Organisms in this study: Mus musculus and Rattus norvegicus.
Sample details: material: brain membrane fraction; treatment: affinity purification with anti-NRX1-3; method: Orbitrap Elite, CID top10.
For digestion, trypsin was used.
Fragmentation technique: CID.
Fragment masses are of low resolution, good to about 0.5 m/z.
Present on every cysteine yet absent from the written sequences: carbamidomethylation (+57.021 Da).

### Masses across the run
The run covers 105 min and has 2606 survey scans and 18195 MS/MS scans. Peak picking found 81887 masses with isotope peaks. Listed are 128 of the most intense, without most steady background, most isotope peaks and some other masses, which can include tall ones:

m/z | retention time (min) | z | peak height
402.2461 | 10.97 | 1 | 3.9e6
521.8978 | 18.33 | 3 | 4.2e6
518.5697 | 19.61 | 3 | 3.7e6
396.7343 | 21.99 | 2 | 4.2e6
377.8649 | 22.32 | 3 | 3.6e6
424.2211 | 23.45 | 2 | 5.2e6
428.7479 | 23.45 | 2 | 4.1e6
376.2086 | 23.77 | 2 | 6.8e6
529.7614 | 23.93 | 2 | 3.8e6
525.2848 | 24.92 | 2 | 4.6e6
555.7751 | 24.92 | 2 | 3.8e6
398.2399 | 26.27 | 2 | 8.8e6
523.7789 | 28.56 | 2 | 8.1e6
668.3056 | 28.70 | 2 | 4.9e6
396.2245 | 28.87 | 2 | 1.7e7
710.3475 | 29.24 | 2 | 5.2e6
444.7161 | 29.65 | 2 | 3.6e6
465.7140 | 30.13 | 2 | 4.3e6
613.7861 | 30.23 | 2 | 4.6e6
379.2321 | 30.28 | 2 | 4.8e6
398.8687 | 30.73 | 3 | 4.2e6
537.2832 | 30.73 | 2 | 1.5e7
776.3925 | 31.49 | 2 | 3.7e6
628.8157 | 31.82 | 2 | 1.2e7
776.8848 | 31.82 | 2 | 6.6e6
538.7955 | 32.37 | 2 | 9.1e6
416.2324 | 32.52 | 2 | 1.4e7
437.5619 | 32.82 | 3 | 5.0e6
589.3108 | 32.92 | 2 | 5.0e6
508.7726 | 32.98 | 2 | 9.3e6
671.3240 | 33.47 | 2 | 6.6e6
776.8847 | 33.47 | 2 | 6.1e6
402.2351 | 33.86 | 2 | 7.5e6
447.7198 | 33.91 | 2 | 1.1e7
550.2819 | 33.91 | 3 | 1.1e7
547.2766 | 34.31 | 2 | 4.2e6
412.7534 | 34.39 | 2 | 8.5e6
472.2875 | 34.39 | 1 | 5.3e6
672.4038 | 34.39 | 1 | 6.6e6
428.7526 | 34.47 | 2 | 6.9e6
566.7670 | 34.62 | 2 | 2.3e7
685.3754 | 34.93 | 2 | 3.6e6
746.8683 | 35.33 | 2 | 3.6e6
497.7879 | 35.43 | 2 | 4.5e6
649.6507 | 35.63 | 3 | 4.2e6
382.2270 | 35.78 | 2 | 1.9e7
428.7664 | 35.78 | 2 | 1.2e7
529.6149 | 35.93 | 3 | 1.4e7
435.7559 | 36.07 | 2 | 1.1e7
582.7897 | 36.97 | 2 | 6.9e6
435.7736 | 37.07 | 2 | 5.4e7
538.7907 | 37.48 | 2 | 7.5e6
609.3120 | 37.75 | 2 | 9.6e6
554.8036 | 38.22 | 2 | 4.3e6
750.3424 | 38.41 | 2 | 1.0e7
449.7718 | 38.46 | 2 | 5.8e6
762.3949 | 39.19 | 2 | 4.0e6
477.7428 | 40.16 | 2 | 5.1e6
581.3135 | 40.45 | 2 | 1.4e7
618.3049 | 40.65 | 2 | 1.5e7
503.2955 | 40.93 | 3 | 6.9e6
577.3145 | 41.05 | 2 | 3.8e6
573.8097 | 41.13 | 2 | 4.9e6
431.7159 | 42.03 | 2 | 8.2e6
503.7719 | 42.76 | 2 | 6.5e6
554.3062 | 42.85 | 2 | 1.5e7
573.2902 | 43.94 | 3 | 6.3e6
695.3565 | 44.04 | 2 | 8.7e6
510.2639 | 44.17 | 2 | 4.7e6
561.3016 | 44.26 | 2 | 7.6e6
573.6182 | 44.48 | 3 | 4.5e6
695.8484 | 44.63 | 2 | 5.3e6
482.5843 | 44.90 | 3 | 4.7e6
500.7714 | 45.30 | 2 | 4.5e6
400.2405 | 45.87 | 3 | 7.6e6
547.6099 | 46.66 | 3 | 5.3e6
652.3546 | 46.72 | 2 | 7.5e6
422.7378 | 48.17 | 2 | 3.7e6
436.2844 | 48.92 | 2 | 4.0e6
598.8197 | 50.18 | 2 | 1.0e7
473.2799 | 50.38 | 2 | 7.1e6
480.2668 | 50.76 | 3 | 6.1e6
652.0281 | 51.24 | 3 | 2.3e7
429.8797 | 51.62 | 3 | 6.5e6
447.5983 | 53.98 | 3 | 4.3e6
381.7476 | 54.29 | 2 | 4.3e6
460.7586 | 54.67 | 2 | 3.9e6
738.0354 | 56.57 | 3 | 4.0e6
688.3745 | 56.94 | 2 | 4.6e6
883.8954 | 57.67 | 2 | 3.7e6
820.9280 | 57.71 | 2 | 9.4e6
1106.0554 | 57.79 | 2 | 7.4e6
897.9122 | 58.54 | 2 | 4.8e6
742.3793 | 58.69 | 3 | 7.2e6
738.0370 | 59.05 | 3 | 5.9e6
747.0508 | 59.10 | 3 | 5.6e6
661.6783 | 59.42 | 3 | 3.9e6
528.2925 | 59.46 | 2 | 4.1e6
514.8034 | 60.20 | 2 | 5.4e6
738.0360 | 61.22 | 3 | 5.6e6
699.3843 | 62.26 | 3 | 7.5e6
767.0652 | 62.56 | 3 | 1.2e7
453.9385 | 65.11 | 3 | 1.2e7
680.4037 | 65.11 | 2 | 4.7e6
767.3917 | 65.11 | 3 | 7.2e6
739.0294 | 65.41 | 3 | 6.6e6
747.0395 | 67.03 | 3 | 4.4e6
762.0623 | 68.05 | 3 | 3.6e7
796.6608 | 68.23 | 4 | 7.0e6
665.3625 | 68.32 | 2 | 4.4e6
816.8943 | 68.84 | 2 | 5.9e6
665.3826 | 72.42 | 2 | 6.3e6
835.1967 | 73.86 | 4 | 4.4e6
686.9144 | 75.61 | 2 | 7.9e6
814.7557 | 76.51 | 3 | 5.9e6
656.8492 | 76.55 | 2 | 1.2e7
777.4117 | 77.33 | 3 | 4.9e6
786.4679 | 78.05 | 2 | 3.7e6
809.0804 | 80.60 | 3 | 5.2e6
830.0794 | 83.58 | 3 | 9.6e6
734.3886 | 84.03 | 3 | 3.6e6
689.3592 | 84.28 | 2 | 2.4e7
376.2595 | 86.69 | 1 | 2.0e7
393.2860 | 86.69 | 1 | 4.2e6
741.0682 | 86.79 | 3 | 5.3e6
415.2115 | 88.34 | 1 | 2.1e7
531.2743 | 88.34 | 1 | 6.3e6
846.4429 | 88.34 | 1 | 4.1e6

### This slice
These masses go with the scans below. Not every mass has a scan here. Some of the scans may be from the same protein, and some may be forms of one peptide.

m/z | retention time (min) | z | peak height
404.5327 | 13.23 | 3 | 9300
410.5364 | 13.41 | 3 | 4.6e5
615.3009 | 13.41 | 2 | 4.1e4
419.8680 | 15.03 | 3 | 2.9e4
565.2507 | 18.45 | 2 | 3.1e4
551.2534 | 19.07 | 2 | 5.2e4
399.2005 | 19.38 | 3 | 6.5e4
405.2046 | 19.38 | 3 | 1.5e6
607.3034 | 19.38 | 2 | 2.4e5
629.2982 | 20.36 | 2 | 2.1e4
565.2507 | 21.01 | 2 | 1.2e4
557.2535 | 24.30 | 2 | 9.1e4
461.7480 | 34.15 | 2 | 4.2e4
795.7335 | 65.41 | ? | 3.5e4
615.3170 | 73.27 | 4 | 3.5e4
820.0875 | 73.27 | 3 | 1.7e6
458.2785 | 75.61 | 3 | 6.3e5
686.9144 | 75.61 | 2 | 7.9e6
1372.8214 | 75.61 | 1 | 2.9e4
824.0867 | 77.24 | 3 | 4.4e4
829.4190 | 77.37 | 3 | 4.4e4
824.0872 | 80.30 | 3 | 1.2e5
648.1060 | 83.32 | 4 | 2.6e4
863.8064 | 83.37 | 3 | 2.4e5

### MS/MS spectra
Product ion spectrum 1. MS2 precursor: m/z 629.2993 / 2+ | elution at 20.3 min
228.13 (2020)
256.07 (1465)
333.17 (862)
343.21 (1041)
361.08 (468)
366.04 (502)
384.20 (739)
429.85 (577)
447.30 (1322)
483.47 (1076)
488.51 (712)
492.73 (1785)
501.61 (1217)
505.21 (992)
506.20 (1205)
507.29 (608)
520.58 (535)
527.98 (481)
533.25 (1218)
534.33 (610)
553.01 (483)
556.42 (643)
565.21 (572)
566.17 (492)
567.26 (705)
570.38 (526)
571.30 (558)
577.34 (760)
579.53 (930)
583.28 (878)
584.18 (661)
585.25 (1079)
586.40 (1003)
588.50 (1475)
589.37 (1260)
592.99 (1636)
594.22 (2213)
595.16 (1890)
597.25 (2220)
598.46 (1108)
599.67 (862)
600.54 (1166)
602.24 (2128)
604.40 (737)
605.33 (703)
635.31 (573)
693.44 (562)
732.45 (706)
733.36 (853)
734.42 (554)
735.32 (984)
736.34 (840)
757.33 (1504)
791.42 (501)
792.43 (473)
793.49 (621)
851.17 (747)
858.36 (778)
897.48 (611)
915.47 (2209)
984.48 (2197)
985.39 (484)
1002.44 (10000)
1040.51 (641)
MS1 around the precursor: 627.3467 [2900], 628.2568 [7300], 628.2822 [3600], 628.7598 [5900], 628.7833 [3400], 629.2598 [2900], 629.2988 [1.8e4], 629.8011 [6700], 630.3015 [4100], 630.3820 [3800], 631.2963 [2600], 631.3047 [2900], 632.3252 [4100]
Possible sequences: {"K(+27.99)VSGTM(+15.99)YNTGR": "about even", "(+27.99)-KVSGTM(+15.99)YNTGR": "less likely"}
These differ only in where the modification sits.
Source protein: Carbonic anhydrase-related protein 10 (Ca10, P61215)
Ion assignments (first sequence):
228.13: a2
256.07: b2
333.17: y3
343.21: b3
429.85: y7 2+
447.30: y4
757.33: y6
793.49: b7-H2O
858.36: y7
915.47: y8
984.48: y9-H2O
1002.44: y9

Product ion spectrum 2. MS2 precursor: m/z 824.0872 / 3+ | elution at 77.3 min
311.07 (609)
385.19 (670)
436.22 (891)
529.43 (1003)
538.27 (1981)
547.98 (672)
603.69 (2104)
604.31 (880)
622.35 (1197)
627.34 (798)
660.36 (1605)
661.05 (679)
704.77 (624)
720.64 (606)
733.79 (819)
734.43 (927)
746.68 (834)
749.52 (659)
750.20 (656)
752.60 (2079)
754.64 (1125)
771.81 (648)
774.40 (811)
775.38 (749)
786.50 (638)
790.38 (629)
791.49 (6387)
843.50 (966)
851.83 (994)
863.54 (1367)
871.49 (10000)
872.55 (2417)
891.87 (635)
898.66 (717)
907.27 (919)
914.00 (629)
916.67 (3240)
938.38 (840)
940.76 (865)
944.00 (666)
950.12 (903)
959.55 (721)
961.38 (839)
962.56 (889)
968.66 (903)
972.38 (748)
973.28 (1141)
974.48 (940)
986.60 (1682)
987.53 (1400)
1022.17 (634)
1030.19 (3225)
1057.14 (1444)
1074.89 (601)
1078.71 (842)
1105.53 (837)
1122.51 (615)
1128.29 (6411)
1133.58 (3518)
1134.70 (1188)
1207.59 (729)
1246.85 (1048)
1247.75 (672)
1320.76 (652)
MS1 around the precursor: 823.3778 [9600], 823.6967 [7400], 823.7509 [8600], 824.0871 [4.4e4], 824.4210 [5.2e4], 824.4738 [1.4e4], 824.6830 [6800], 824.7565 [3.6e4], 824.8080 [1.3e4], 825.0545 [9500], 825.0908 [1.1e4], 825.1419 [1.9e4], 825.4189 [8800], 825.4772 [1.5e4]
Possible sequences: {"QSPVNIETSHMIFDPFLT(+27.99)PLR": "highly likely"}
Source protein: Carbonic anhydrase-related protein 10 (Ca10, P61215)
Ion assignments:
385.19: y3
436.22: y7 2+
538.27: b10-H2O 2+
622.35: b6-NH3
627.34: y5
660.36: b12-H2O 2+
752.60: y19 3+
774.40: y6
791.49: b14-H2O 2+
851.83: y14 2+
871.49: y7
872.55: y7 iso1
916.67: y15 2+
938.38: b9-H2O
973.28: y16 2+
986.60: y8
1030.19: y17 2+
1128.29: y19 2+
1133.58: y9
1134.70: y9 iso1
1207.59: b11-NH3
1246.85: y10
1247.75: y10 iso1

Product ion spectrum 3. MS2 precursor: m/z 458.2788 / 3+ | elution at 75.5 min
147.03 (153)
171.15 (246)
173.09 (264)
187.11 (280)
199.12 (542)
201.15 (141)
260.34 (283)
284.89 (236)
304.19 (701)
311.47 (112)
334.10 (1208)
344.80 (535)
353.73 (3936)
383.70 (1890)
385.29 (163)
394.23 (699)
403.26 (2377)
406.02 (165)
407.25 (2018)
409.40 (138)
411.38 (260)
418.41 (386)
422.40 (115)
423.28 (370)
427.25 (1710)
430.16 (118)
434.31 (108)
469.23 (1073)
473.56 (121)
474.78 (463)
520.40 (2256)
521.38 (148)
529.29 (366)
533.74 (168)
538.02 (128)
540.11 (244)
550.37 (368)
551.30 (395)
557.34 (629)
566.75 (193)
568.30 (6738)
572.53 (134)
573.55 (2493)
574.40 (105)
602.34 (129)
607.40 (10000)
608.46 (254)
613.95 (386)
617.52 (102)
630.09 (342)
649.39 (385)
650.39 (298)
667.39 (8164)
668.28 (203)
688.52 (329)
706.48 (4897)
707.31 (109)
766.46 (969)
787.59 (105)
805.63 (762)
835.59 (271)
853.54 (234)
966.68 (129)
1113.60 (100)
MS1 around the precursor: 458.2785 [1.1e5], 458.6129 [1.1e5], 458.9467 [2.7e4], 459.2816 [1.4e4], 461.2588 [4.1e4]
Possible sequences: {"SPNGLVVVSIFIK": "almost certain"}
Source protein: Carbonic anhydrase-related protein 10 (Ca10, P61215)
Ion assignments:
260.34: y2
284.89: b6 2+
304.19: y5 2+
334.10: b7 2+
344.80: y6-H2O 2+
353.73: y6 2+
383.70: b8 2+
394.23: y7-H2O 2+
403.26: y7 2+
407.25: y3
418.41: b9-H2O 2+
427.25: b9 2+
469.23: b5
474.78: b10-H2O 2+
520.40: y4
521.38: y4 iso1
550.37: b6-H2O
551.30: b6-NH3
557.34: b11 2+
568.30: b6
607.40: y5
608.46: y5 iso1
613.95: b12 2+
649.39: b7-H2O
667.39: b7
668.28: b7 iso1
688.52: y6-H2O
706.48: y6
707.31: y6 iso1
766.46: b8
805.63: y7
853.54: b9
1113.60: b11

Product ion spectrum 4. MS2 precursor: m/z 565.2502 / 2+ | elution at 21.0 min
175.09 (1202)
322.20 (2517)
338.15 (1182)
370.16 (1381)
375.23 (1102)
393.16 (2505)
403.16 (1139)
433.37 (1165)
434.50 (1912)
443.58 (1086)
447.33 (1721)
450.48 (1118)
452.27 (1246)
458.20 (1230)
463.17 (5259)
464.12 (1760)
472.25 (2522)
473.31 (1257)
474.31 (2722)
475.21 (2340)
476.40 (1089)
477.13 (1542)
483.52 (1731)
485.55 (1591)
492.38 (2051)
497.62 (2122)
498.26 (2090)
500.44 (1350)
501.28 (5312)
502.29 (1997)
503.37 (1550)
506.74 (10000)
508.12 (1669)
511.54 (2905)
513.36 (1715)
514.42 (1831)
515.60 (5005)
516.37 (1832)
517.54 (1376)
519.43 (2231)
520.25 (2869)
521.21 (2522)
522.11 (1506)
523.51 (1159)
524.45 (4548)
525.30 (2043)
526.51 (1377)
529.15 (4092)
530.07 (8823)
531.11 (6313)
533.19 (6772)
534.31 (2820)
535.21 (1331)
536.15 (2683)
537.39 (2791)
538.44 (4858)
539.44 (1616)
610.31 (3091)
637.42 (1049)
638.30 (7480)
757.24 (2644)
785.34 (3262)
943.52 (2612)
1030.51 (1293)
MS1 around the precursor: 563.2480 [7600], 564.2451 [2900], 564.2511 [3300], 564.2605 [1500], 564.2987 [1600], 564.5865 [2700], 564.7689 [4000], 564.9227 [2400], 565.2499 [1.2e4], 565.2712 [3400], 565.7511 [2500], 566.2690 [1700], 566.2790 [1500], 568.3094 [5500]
Possible sequences: {"VSGTM(+15.99)YNT(+27.99)GR": "highly likely"}
Source protein: Carbonic anhydrase-related protein 10 (Ca10, P61215)
Ion assignments:
175.09: y1
393.16: y6 2+
458.20: y4-NH3
472.25: y8 2+
474.31: b5-H2O
492.38: b5
515.60: y9 2+
638.30: y5
785.34: y6
943.52: y8
1030.51: y9

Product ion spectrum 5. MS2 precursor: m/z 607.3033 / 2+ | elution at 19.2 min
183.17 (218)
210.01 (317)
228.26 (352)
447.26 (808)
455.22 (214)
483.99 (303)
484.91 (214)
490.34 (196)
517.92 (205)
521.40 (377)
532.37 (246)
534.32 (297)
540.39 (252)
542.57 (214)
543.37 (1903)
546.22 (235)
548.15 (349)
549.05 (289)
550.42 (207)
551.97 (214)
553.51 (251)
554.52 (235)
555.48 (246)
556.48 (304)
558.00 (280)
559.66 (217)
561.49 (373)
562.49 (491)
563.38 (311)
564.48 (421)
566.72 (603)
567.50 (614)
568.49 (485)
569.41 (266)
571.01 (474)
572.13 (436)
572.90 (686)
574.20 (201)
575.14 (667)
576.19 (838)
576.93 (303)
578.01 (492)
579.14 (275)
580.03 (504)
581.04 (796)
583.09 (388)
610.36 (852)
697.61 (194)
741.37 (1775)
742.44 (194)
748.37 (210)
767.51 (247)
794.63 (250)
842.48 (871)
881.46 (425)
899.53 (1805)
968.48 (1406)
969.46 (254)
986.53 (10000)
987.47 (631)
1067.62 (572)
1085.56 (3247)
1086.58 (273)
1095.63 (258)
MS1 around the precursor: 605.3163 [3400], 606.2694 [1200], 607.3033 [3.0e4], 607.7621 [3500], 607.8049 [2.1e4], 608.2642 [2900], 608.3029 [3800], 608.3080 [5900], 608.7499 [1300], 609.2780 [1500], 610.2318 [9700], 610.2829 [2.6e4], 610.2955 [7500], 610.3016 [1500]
Possible sequences: {"KVSGTMYNTGR": "almost certain"}
Source protein: Carbonic anhydrase-related protein 10 (Ca10, P61215)
Ion assignments:
228.26: b2
447.26: y4
455.22: b5-H2O
543.37: y10 2+
610.36: y5
741.37: y6
742.44: y6 iso1
767.51: b7
842.48: y7
899.53: y8
968.48: y9-H2O
986.53: y9
987.47: y9 iso1
1067.62: y10-H2O
1085.56: y10
1086.58: y10 iso1

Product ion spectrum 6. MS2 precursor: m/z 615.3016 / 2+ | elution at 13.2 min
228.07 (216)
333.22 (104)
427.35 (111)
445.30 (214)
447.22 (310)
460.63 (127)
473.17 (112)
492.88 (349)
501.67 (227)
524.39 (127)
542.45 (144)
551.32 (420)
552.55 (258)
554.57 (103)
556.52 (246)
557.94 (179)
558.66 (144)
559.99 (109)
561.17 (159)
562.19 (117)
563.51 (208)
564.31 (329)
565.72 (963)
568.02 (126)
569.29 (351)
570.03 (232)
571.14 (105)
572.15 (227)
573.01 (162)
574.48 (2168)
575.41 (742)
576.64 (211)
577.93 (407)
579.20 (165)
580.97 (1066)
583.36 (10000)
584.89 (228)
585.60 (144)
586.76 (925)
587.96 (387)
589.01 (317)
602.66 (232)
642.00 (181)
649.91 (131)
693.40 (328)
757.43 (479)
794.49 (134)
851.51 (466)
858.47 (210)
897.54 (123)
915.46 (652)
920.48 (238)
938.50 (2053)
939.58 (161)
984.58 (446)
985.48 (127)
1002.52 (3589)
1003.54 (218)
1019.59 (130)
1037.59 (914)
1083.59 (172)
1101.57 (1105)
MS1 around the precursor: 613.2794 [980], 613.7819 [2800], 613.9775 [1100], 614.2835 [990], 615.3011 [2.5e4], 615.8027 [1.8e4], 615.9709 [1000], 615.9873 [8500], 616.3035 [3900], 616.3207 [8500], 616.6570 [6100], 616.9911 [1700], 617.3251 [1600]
Compared with scan 5, the neutral mass is about 16.00 Da heavier. Recurring here: that scan's y4. Moved by the same mass: that scan's y6 to 757.43, y7 to 858.47, y8 to 915.46, y9 to 1002.52, y10 to 1101.57.
Possible sequences: {"KVSGTM(+15.99)YNTGR": "almost certain"}
Source protein: Carbonic anhydrase-related protein 10 (Ca10, P61215)
Ion assignments:
333.22: y3
445.30: a5
447.22: y4
551.32: y10 2+
757.43: y6
858.47: y7
915.46: y8
984.58: y9-H2O
1002.52: y9
1003.54: y9 iso1
1037.59: b10-H2O
1101.57: y10

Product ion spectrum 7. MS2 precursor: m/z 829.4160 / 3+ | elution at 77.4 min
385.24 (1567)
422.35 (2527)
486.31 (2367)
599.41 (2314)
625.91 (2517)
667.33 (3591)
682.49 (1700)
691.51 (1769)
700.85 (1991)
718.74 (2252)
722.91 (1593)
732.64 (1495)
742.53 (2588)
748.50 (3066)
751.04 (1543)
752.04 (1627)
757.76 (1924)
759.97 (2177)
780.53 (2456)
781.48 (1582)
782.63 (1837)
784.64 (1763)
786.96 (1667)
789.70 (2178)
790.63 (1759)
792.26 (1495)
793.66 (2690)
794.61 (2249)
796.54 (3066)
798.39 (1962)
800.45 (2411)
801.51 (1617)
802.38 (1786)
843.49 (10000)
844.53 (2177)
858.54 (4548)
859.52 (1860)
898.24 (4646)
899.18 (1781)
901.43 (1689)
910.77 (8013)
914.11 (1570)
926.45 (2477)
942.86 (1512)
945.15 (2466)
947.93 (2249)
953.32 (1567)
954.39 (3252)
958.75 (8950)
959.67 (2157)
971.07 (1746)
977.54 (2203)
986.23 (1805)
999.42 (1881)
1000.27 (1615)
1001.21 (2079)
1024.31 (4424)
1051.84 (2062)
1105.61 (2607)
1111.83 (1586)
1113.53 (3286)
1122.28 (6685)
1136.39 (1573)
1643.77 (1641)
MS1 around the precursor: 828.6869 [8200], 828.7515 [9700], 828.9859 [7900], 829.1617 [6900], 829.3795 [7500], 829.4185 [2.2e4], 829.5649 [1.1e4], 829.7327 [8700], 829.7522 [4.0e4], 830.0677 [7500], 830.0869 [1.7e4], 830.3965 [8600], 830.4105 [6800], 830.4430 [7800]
Possible sequences: {"(+27.99)-QSPVNIETSHM(+15.99)IFDPFLTPLR": "more likely than not", "QS(+27.99)PVNIETSHM(+15.99)IFDPFLTPLR": "less likely"}
These differ only in where the modification sits.
Source protein: Carbonic anhydrase-related protein 10 (Ca10, P61215)
Ion assignments (first sequence):
385.24: y3
422.35: y7 2+ or b4-H2O
486.31: y4
599.41: y5
625.91: b11-H2O 2+
667.33: b6
682.49: b12-H2O 2+
691.51: b12 2+
748.50: y19 3+
752.04: y12 2+
796.54: b7
843.49: y7
844.53: y7 iso1
901.43: y15-H2O 2+
910.77: y15 2+
1001.21: b17 2+
1024.31: y17 2+
1051.84: b18 2+
1105.61: y9
1122.28: y19 2+
1643.77: b14

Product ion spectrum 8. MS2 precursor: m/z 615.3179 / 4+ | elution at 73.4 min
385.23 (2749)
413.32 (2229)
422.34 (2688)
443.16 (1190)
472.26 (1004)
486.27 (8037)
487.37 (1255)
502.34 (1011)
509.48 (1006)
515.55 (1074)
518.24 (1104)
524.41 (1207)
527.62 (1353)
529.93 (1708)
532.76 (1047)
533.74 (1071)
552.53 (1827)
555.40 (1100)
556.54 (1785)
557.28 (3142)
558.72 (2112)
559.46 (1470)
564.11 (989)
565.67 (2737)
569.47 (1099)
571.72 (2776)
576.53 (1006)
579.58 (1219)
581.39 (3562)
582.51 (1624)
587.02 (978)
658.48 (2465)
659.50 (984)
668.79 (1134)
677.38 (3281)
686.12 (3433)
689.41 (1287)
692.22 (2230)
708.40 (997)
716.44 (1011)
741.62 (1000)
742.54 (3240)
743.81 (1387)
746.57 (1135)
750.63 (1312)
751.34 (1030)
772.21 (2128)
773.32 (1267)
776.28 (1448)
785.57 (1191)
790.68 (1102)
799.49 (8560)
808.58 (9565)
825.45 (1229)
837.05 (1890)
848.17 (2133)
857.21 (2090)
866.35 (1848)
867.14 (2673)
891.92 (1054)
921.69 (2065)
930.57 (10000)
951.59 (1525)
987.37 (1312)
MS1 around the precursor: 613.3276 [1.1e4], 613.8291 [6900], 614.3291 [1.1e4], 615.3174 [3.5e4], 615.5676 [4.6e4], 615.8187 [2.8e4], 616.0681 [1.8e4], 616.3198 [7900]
Possible sequences: {"QSPVNIETSHM(+15.99)IFDPFLTPLR": "highly likely"}
Source protein: Carbonic anhydrase-related protein 10 (Ca10, P61215)
Ion assignments:
385.23: y3
486.27: y4
487.37: y4 iso1
677.38: b12 2+
746.57: y6
799.49: b14-H2O 2+
808.58: b14 2+
857.21: b15 2+
930.57: b16 2+

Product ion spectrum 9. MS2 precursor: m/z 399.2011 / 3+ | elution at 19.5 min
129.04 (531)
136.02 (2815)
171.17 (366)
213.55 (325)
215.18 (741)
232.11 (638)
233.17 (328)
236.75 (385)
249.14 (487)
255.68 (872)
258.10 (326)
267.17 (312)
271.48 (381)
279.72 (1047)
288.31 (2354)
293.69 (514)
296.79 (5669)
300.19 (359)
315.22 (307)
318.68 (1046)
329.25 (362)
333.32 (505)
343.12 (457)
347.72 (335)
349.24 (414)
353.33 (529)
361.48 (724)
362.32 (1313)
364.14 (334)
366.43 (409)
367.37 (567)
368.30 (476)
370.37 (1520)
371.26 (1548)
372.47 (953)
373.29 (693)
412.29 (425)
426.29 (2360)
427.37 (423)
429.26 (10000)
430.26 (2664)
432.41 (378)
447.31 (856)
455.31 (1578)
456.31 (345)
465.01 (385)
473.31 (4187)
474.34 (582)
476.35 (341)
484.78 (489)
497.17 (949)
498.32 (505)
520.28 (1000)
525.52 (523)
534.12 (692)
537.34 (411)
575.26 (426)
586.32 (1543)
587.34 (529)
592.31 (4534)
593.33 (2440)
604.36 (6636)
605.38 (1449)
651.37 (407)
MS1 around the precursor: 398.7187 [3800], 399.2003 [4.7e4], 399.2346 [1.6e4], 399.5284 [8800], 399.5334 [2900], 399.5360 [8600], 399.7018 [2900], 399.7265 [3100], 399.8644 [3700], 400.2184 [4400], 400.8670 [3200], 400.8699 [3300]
Possible sequences: unknown

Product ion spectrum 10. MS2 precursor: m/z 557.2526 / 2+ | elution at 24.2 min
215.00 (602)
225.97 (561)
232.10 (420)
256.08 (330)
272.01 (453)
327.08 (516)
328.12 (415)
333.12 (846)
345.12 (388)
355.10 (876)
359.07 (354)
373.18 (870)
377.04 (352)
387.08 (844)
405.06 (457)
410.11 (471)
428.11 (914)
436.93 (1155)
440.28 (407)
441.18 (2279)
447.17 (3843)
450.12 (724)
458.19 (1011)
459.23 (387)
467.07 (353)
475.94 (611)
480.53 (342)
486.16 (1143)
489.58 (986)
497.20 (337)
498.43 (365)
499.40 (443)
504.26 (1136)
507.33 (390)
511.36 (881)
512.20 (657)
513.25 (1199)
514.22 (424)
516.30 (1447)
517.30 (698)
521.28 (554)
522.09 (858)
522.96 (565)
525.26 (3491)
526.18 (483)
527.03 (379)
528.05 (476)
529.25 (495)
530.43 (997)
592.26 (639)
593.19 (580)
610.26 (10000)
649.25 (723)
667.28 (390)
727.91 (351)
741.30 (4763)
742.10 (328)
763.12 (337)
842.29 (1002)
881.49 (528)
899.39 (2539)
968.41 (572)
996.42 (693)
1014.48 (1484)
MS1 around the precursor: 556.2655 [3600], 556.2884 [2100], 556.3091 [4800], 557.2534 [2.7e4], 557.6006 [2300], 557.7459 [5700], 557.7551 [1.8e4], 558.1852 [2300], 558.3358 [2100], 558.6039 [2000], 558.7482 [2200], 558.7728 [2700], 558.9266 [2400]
Compared with scan 5, the neutral mass is about 100.10 Da lighter. The peaks in common include scan 5's y4, y5, y6, y7 and y8. Shifted by that mass: scan 5's b7 to 667.28 (b6 here).
Possible sequences: {"VS(+27.99)GTMYNTGR": "more likely than not", "(+27.99)-VSGTMYNTGR": "less likely"}
These differ only in where the modification sits.
Source protein: Carbonic anhydrase-related protein 10 (Ca10, P61215)
Ion assignments (first sequence):
232.10: y2
272.01: b3
333.12: y3
345.12: a4
355.10: b4-H2O
373.18: b4
441.18: y8-H2O 2+
447.17: y4
486.16: b5-H2O
504.26: b5
592.26: y5-H2O
610.26: y5
649.25: b6-H2O
667.28: b6
741.30: y6
742.10: y6 iso1
842.29: y7
899.39: y8
996.42: y9-H2O
1014.48: y9

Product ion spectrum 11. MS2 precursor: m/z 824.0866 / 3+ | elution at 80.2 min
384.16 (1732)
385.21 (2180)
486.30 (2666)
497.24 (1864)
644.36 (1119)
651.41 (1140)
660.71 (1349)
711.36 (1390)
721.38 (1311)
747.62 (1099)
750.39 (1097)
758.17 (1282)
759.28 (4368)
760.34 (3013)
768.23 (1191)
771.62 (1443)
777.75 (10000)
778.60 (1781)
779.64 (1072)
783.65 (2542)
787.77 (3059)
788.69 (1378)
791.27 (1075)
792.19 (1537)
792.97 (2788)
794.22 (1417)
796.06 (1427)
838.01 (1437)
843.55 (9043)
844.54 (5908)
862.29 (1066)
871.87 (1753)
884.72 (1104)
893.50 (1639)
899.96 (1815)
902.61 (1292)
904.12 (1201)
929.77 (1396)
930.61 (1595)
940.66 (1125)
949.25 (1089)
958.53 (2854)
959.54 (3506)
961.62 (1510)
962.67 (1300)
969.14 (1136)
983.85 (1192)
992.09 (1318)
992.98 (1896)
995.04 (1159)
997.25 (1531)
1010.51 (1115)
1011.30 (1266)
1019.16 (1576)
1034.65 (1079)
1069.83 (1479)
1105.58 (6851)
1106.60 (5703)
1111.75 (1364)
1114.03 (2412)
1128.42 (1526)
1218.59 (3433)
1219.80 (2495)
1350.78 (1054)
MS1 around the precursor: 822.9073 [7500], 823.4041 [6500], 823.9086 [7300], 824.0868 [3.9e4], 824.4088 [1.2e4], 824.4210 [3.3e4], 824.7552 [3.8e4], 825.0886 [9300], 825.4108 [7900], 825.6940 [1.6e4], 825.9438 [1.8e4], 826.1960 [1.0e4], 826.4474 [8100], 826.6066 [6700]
Possible sequences: {"(+27.99)-QSPVNIETSHMIFDPFLTPLR": "more likely than not", "QS(+27.99)PVNIETSHMIFDPFLTPLR": "less likely"}
These differ only in where the modification sits.
Source protein: Carbonic anhydrase-related protein 10 (Ca10, P61215)
Ion assignments (first sequence):
385.21: y3
486.30: y4
787.77: y13 2+
838.01: y14 2+
843.55: y7
844.54: y7 iso1
902.61: y15 2+
958.53: y8
992.98: b17 2+
1034.65: b18-H2O 2+
1105.58: y9
1106.60: y9 iso1
1114.03: y19 2+
1218.59: y10

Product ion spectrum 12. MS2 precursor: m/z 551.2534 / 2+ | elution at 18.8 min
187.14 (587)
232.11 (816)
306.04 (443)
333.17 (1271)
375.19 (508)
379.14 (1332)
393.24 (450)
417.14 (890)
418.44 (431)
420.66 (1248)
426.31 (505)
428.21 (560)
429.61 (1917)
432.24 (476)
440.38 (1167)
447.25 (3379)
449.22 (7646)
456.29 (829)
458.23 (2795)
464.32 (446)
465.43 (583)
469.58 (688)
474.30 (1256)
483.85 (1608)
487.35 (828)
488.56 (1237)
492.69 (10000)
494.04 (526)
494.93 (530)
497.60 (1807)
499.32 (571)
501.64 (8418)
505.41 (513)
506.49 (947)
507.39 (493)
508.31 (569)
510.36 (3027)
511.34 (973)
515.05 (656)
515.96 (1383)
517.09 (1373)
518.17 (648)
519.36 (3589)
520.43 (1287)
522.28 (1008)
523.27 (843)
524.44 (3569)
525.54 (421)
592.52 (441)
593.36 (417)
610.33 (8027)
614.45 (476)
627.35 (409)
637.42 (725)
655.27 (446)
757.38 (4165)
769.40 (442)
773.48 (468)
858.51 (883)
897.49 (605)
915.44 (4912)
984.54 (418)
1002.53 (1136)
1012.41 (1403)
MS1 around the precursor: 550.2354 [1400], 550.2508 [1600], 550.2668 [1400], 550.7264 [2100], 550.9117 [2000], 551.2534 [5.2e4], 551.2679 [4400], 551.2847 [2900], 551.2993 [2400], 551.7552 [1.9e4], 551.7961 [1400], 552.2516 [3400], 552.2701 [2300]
Compared with scan 4, the neutral mass is about 27.99 Da lighter. Shifted by that mass, divided by the ion's charge: that scan's y5 to 610.33, y6 to 757.38, y6 2+ to 379.14, y8 to 915.44, y8 2+ to 458.23.
Possible sequences: {"VSGTM(+15.99)YNTGR": "almost certain"}
Source protein: Carbonic anhydrase-related protein 10 (Ca10, P61215)
Ion assignments:
187.14: b2
232.11: y2
333.17: y3
379.14: y6 2+
447.25: y4
458.23: y8 2+
474.30: b5-H2O
501.64: y9 2+
610.33: y5
627.35: a6
637.42: b6-H2O
655.27: b6
757.38: y6
769.40: b7
858.51: y7
897.49: y8-H2O
915.44: y8
984.54: y9-H2O
1002.53: y9

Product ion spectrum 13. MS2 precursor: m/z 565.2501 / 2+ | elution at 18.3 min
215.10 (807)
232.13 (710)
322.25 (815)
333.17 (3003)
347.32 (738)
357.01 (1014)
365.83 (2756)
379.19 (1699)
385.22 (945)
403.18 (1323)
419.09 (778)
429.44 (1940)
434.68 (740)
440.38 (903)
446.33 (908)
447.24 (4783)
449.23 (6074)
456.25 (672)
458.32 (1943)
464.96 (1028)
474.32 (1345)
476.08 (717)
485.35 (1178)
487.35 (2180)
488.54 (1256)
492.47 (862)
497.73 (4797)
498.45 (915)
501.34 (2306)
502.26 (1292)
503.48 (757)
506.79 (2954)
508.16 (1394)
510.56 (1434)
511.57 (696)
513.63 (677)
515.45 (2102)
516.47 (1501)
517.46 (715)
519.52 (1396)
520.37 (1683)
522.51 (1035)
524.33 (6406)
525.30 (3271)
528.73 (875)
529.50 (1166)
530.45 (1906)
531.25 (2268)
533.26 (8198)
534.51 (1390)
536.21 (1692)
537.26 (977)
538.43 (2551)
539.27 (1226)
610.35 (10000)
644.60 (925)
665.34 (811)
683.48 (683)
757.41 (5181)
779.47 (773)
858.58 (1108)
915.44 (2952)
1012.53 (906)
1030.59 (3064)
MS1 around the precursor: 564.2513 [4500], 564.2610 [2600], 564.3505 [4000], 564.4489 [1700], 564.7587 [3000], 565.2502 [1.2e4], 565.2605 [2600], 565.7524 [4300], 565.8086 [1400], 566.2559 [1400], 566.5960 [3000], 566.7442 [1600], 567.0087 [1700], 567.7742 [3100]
Compared with scan 12, the neutral mass is about 27.99 Da heavier. Recurring here: scan 12's y3, y4, y5, y6, y6 2+, y7, y8 and y8 2+. Moved by the same mass: that scan's b2 to 215.10, b6 to 683.48, y9 to 1030.59.
Possible sequences: {"VS(+27.99)GTM(+15.99)YNTGR": "about even", "(+27.99)-VSGTM(+15.99)YNTGR": "less likely"}
These differ only in where the modification sits.
Source protein: Carbonic anhydrase-related protein 10 (Ca10, P61215)
Ion assignments (first sequence):
215.10: b2
232.13: y2
333.17: y3
379.19: y6 2+
447.24: y4
458.32: y8 2+
520.37: b5
610.35: y5
665.34: b6-H2O
683.48: b6
757.41: y6
779.47: b7-H2O
858.58: y7
915.44: y8
1030.59: y9

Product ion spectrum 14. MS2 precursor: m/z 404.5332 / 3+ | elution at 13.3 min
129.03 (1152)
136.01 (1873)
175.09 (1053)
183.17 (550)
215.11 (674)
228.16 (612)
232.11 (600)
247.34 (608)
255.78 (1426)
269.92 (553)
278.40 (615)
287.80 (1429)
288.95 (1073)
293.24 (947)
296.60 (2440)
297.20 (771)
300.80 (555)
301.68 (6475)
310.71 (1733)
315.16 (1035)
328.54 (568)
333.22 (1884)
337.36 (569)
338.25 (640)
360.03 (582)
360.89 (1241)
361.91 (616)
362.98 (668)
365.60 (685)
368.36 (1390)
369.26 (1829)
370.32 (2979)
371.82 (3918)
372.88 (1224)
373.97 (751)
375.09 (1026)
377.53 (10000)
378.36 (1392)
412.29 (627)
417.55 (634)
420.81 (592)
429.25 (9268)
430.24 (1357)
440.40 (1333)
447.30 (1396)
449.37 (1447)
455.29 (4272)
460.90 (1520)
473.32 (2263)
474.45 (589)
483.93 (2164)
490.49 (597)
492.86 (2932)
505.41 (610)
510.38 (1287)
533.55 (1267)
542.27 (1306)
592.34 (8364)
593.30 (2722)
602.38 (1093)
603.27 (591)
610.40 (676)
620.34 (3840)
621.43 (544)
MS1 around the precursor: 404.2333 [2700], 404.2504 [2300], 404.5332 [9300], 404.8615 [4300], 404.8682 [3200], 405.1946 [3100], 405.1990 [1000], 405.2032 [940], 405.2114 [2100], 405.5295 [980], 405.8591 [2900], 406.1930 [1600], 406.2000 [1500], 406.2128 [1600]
Possible sequences: not identified

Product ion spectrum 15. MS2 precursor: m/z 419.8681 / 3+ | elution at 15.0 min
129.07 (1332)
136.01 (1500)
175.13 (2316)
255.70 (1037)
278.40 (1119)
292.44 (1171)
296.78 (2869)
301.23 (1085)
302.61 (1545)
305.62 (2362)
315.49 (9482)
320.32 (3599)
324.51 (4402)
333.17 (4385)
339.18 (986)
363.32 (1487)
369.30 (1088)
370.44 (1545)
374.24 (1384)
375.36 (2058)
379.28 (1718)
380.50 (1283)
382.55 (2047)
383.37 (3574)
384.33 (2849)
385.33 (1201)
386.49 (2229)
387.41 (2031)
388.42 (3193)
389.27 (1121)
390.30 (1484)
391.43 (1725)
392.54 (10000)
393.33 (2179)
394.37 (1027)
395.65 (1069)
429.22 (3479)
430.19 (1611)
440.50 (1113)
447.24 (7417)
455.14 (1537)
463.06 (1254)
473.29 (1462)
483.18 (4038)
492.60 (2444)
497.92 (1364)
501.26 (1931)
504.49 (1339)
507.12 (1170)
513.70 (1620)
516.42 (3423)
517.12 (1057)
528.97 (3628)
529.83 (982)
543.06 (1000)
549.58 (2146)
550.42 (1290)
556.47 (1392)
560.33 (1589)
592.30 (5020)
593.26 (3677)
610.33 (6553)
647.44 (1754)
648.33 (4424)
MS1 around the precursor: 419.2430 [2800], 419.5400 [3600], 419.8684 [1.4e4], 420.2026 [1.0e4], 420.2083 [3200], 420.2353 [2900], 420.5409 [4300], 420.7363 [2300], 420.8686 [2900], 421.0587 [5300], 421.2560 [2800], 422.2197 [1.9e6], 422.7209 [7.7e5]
Possible sequences: {"KVSGT(+27.99)M(+15.99)YNTGR": "less likely", "KVS(+27.99)GTM(+15.99)YNTGR": "less likely", "(+27.99)-KVSGTM(+15.99)YNTGR": "less likely"}
These differ only in where the modification sits.
Source protein: Carbonic anhydrase-related protein 10 (Ca10, P61215), if the peptide is right
Ion assignments (first sequence):
136.01: immonium Y
175.13: y1
305.62: y5 2+
324.51: b6 2+
333.17: y3
379.28: y6 2+
447.24: y4
501.26: b5
513.70: b9 2+
610.33: y5
648.33: b6

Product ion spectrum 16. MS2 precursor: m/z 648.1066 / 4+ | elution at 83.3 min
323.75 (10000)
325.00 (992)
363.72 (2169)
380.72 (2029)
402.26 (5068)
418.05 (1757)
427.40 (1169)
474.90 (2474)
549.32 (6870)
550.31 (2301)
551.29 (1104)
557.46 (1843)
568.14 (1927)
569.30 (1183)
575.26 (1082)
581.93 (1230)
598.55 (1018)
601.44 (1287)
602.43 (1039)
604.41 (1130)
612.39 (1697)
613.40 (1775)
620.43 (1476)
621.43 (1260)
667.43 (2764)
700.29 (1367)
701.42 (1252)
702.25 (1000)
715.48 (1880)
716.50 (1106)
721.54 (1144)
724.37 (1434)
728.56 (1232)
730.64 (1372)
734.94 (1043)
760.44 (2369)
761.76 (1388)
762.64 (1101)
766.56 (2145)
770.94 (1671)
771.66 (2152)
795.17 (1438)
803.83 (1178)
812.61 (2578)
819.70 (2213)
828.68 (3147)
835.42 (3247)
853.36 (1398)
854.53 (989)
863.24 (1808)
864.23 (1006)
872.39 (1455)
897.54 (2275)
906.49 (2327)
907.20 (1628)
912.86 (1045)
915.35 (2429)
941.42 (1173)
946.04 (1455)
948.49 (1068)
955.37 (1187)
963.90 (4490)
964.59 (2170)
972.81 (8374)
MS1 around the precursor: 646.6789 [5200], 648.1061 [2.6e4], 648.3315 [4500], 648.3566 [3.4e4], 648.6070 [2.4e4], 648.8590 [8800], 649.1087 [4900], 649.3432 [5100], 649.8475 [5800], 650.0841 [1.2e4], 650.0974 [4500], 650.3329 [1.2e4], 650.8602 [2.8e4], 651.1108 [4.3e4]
Possible sequences: {"SPNGLVVVSIFIKVSDSSNPFLNR": "almost certain"}
Source protein: Carbonic anhydrase-related protein 10 (Ca10, P61215)
Ion assignments:
323.75: y5 2+
402.26: y3
549.32: y4
667.43: b7
760.44: y6
770.94: b15 2+
812.61: y14 2+
828.68: b16 2+
972.81: b19 2+

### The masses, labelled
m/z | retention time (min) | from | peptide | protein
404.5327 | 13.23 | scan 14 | unlabelled | -
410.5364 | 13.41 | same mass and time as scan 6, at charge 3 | KVSGTM(+15.99)YNTGR | Ca10
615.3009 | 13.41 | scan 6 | KVSGTM(+15.99)YNTGR | Ca10
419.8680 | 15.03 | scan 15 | KVSGT(+27.99)M(+15.99)YNTGR (only a guess) | Ca10, if the peptide is right
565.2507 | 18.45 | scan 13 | VS(+27.99)GTM(+15.99)YNTGR (site uncertain) | Ca10
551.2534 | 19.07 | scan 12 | VSGTM(+15.99)YNTGR | Ca10
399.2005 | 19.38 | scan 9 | unlabelled | -
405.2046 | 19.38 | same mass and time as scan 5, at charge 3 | KVSGTMYNTGR | Ca10
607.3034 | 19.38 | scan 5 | KVSGTMYNTGR | Ca10
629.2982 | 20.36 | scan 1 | K(+27.99)VSGTM(+15.99)YNTGR (site uncertain) | Ca10
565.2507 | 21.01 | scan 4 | VSGTM(+15.99)YNT(+27.99)GR | Ca10
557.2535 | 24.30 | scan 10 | VS(+27.99)GTMYNTGR (site uncertain) | Ca10
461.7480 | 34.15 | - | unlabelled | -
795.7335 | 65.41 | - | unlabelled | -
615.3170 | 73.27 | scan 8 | QSPVNIETSHM(+15.99)IFDPFLTPLR | Ca10
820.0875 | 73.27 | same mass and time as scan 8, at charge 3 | QSPVNIETSHM(+15.99)IFDPFLTPLR | Ca10
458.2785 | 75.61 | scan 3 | SPNGLVVVSIFIK | Ca10
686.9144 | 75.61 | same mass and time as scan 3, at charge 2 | SPNGLVVVSIFIK | Ca10
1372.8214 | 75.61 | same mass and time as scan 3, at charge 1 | SPNGLVVVSIFIK | Ca10
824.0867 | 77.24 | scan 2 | QSPVNIETSHMIFDPFLT(+27.99)PLR | Ca10
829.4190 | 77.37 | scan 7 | (+27.99)-QSPVNIETSHM(+15.99)IFDPFLTPLR (site uncertain) | Ca10
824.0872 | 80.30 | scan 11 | (+27.99)-QSPVNIETSHMIFDPFLTPLR (site uncertain) | Ca10
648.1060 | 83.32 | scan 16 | SPNGLVVVSIFIKVSDSSNPFLNR | Ca10
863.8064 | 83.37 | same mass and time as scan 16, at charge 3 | SPNGLVVVSIFIKVSDSSNPFLNR | Ca10

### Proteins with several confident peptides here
- Scans 1, 2, 3, 4, 5, 6, 7, 8, 10, 11, 12, 13 and 16: 5 peptides of Carbonic anhydrase-related protein 10 (Ca10, P61215). These scans cover residues 66-86, 93-103 and 175-198 of its 328 residues. Scan 15 may belong here too.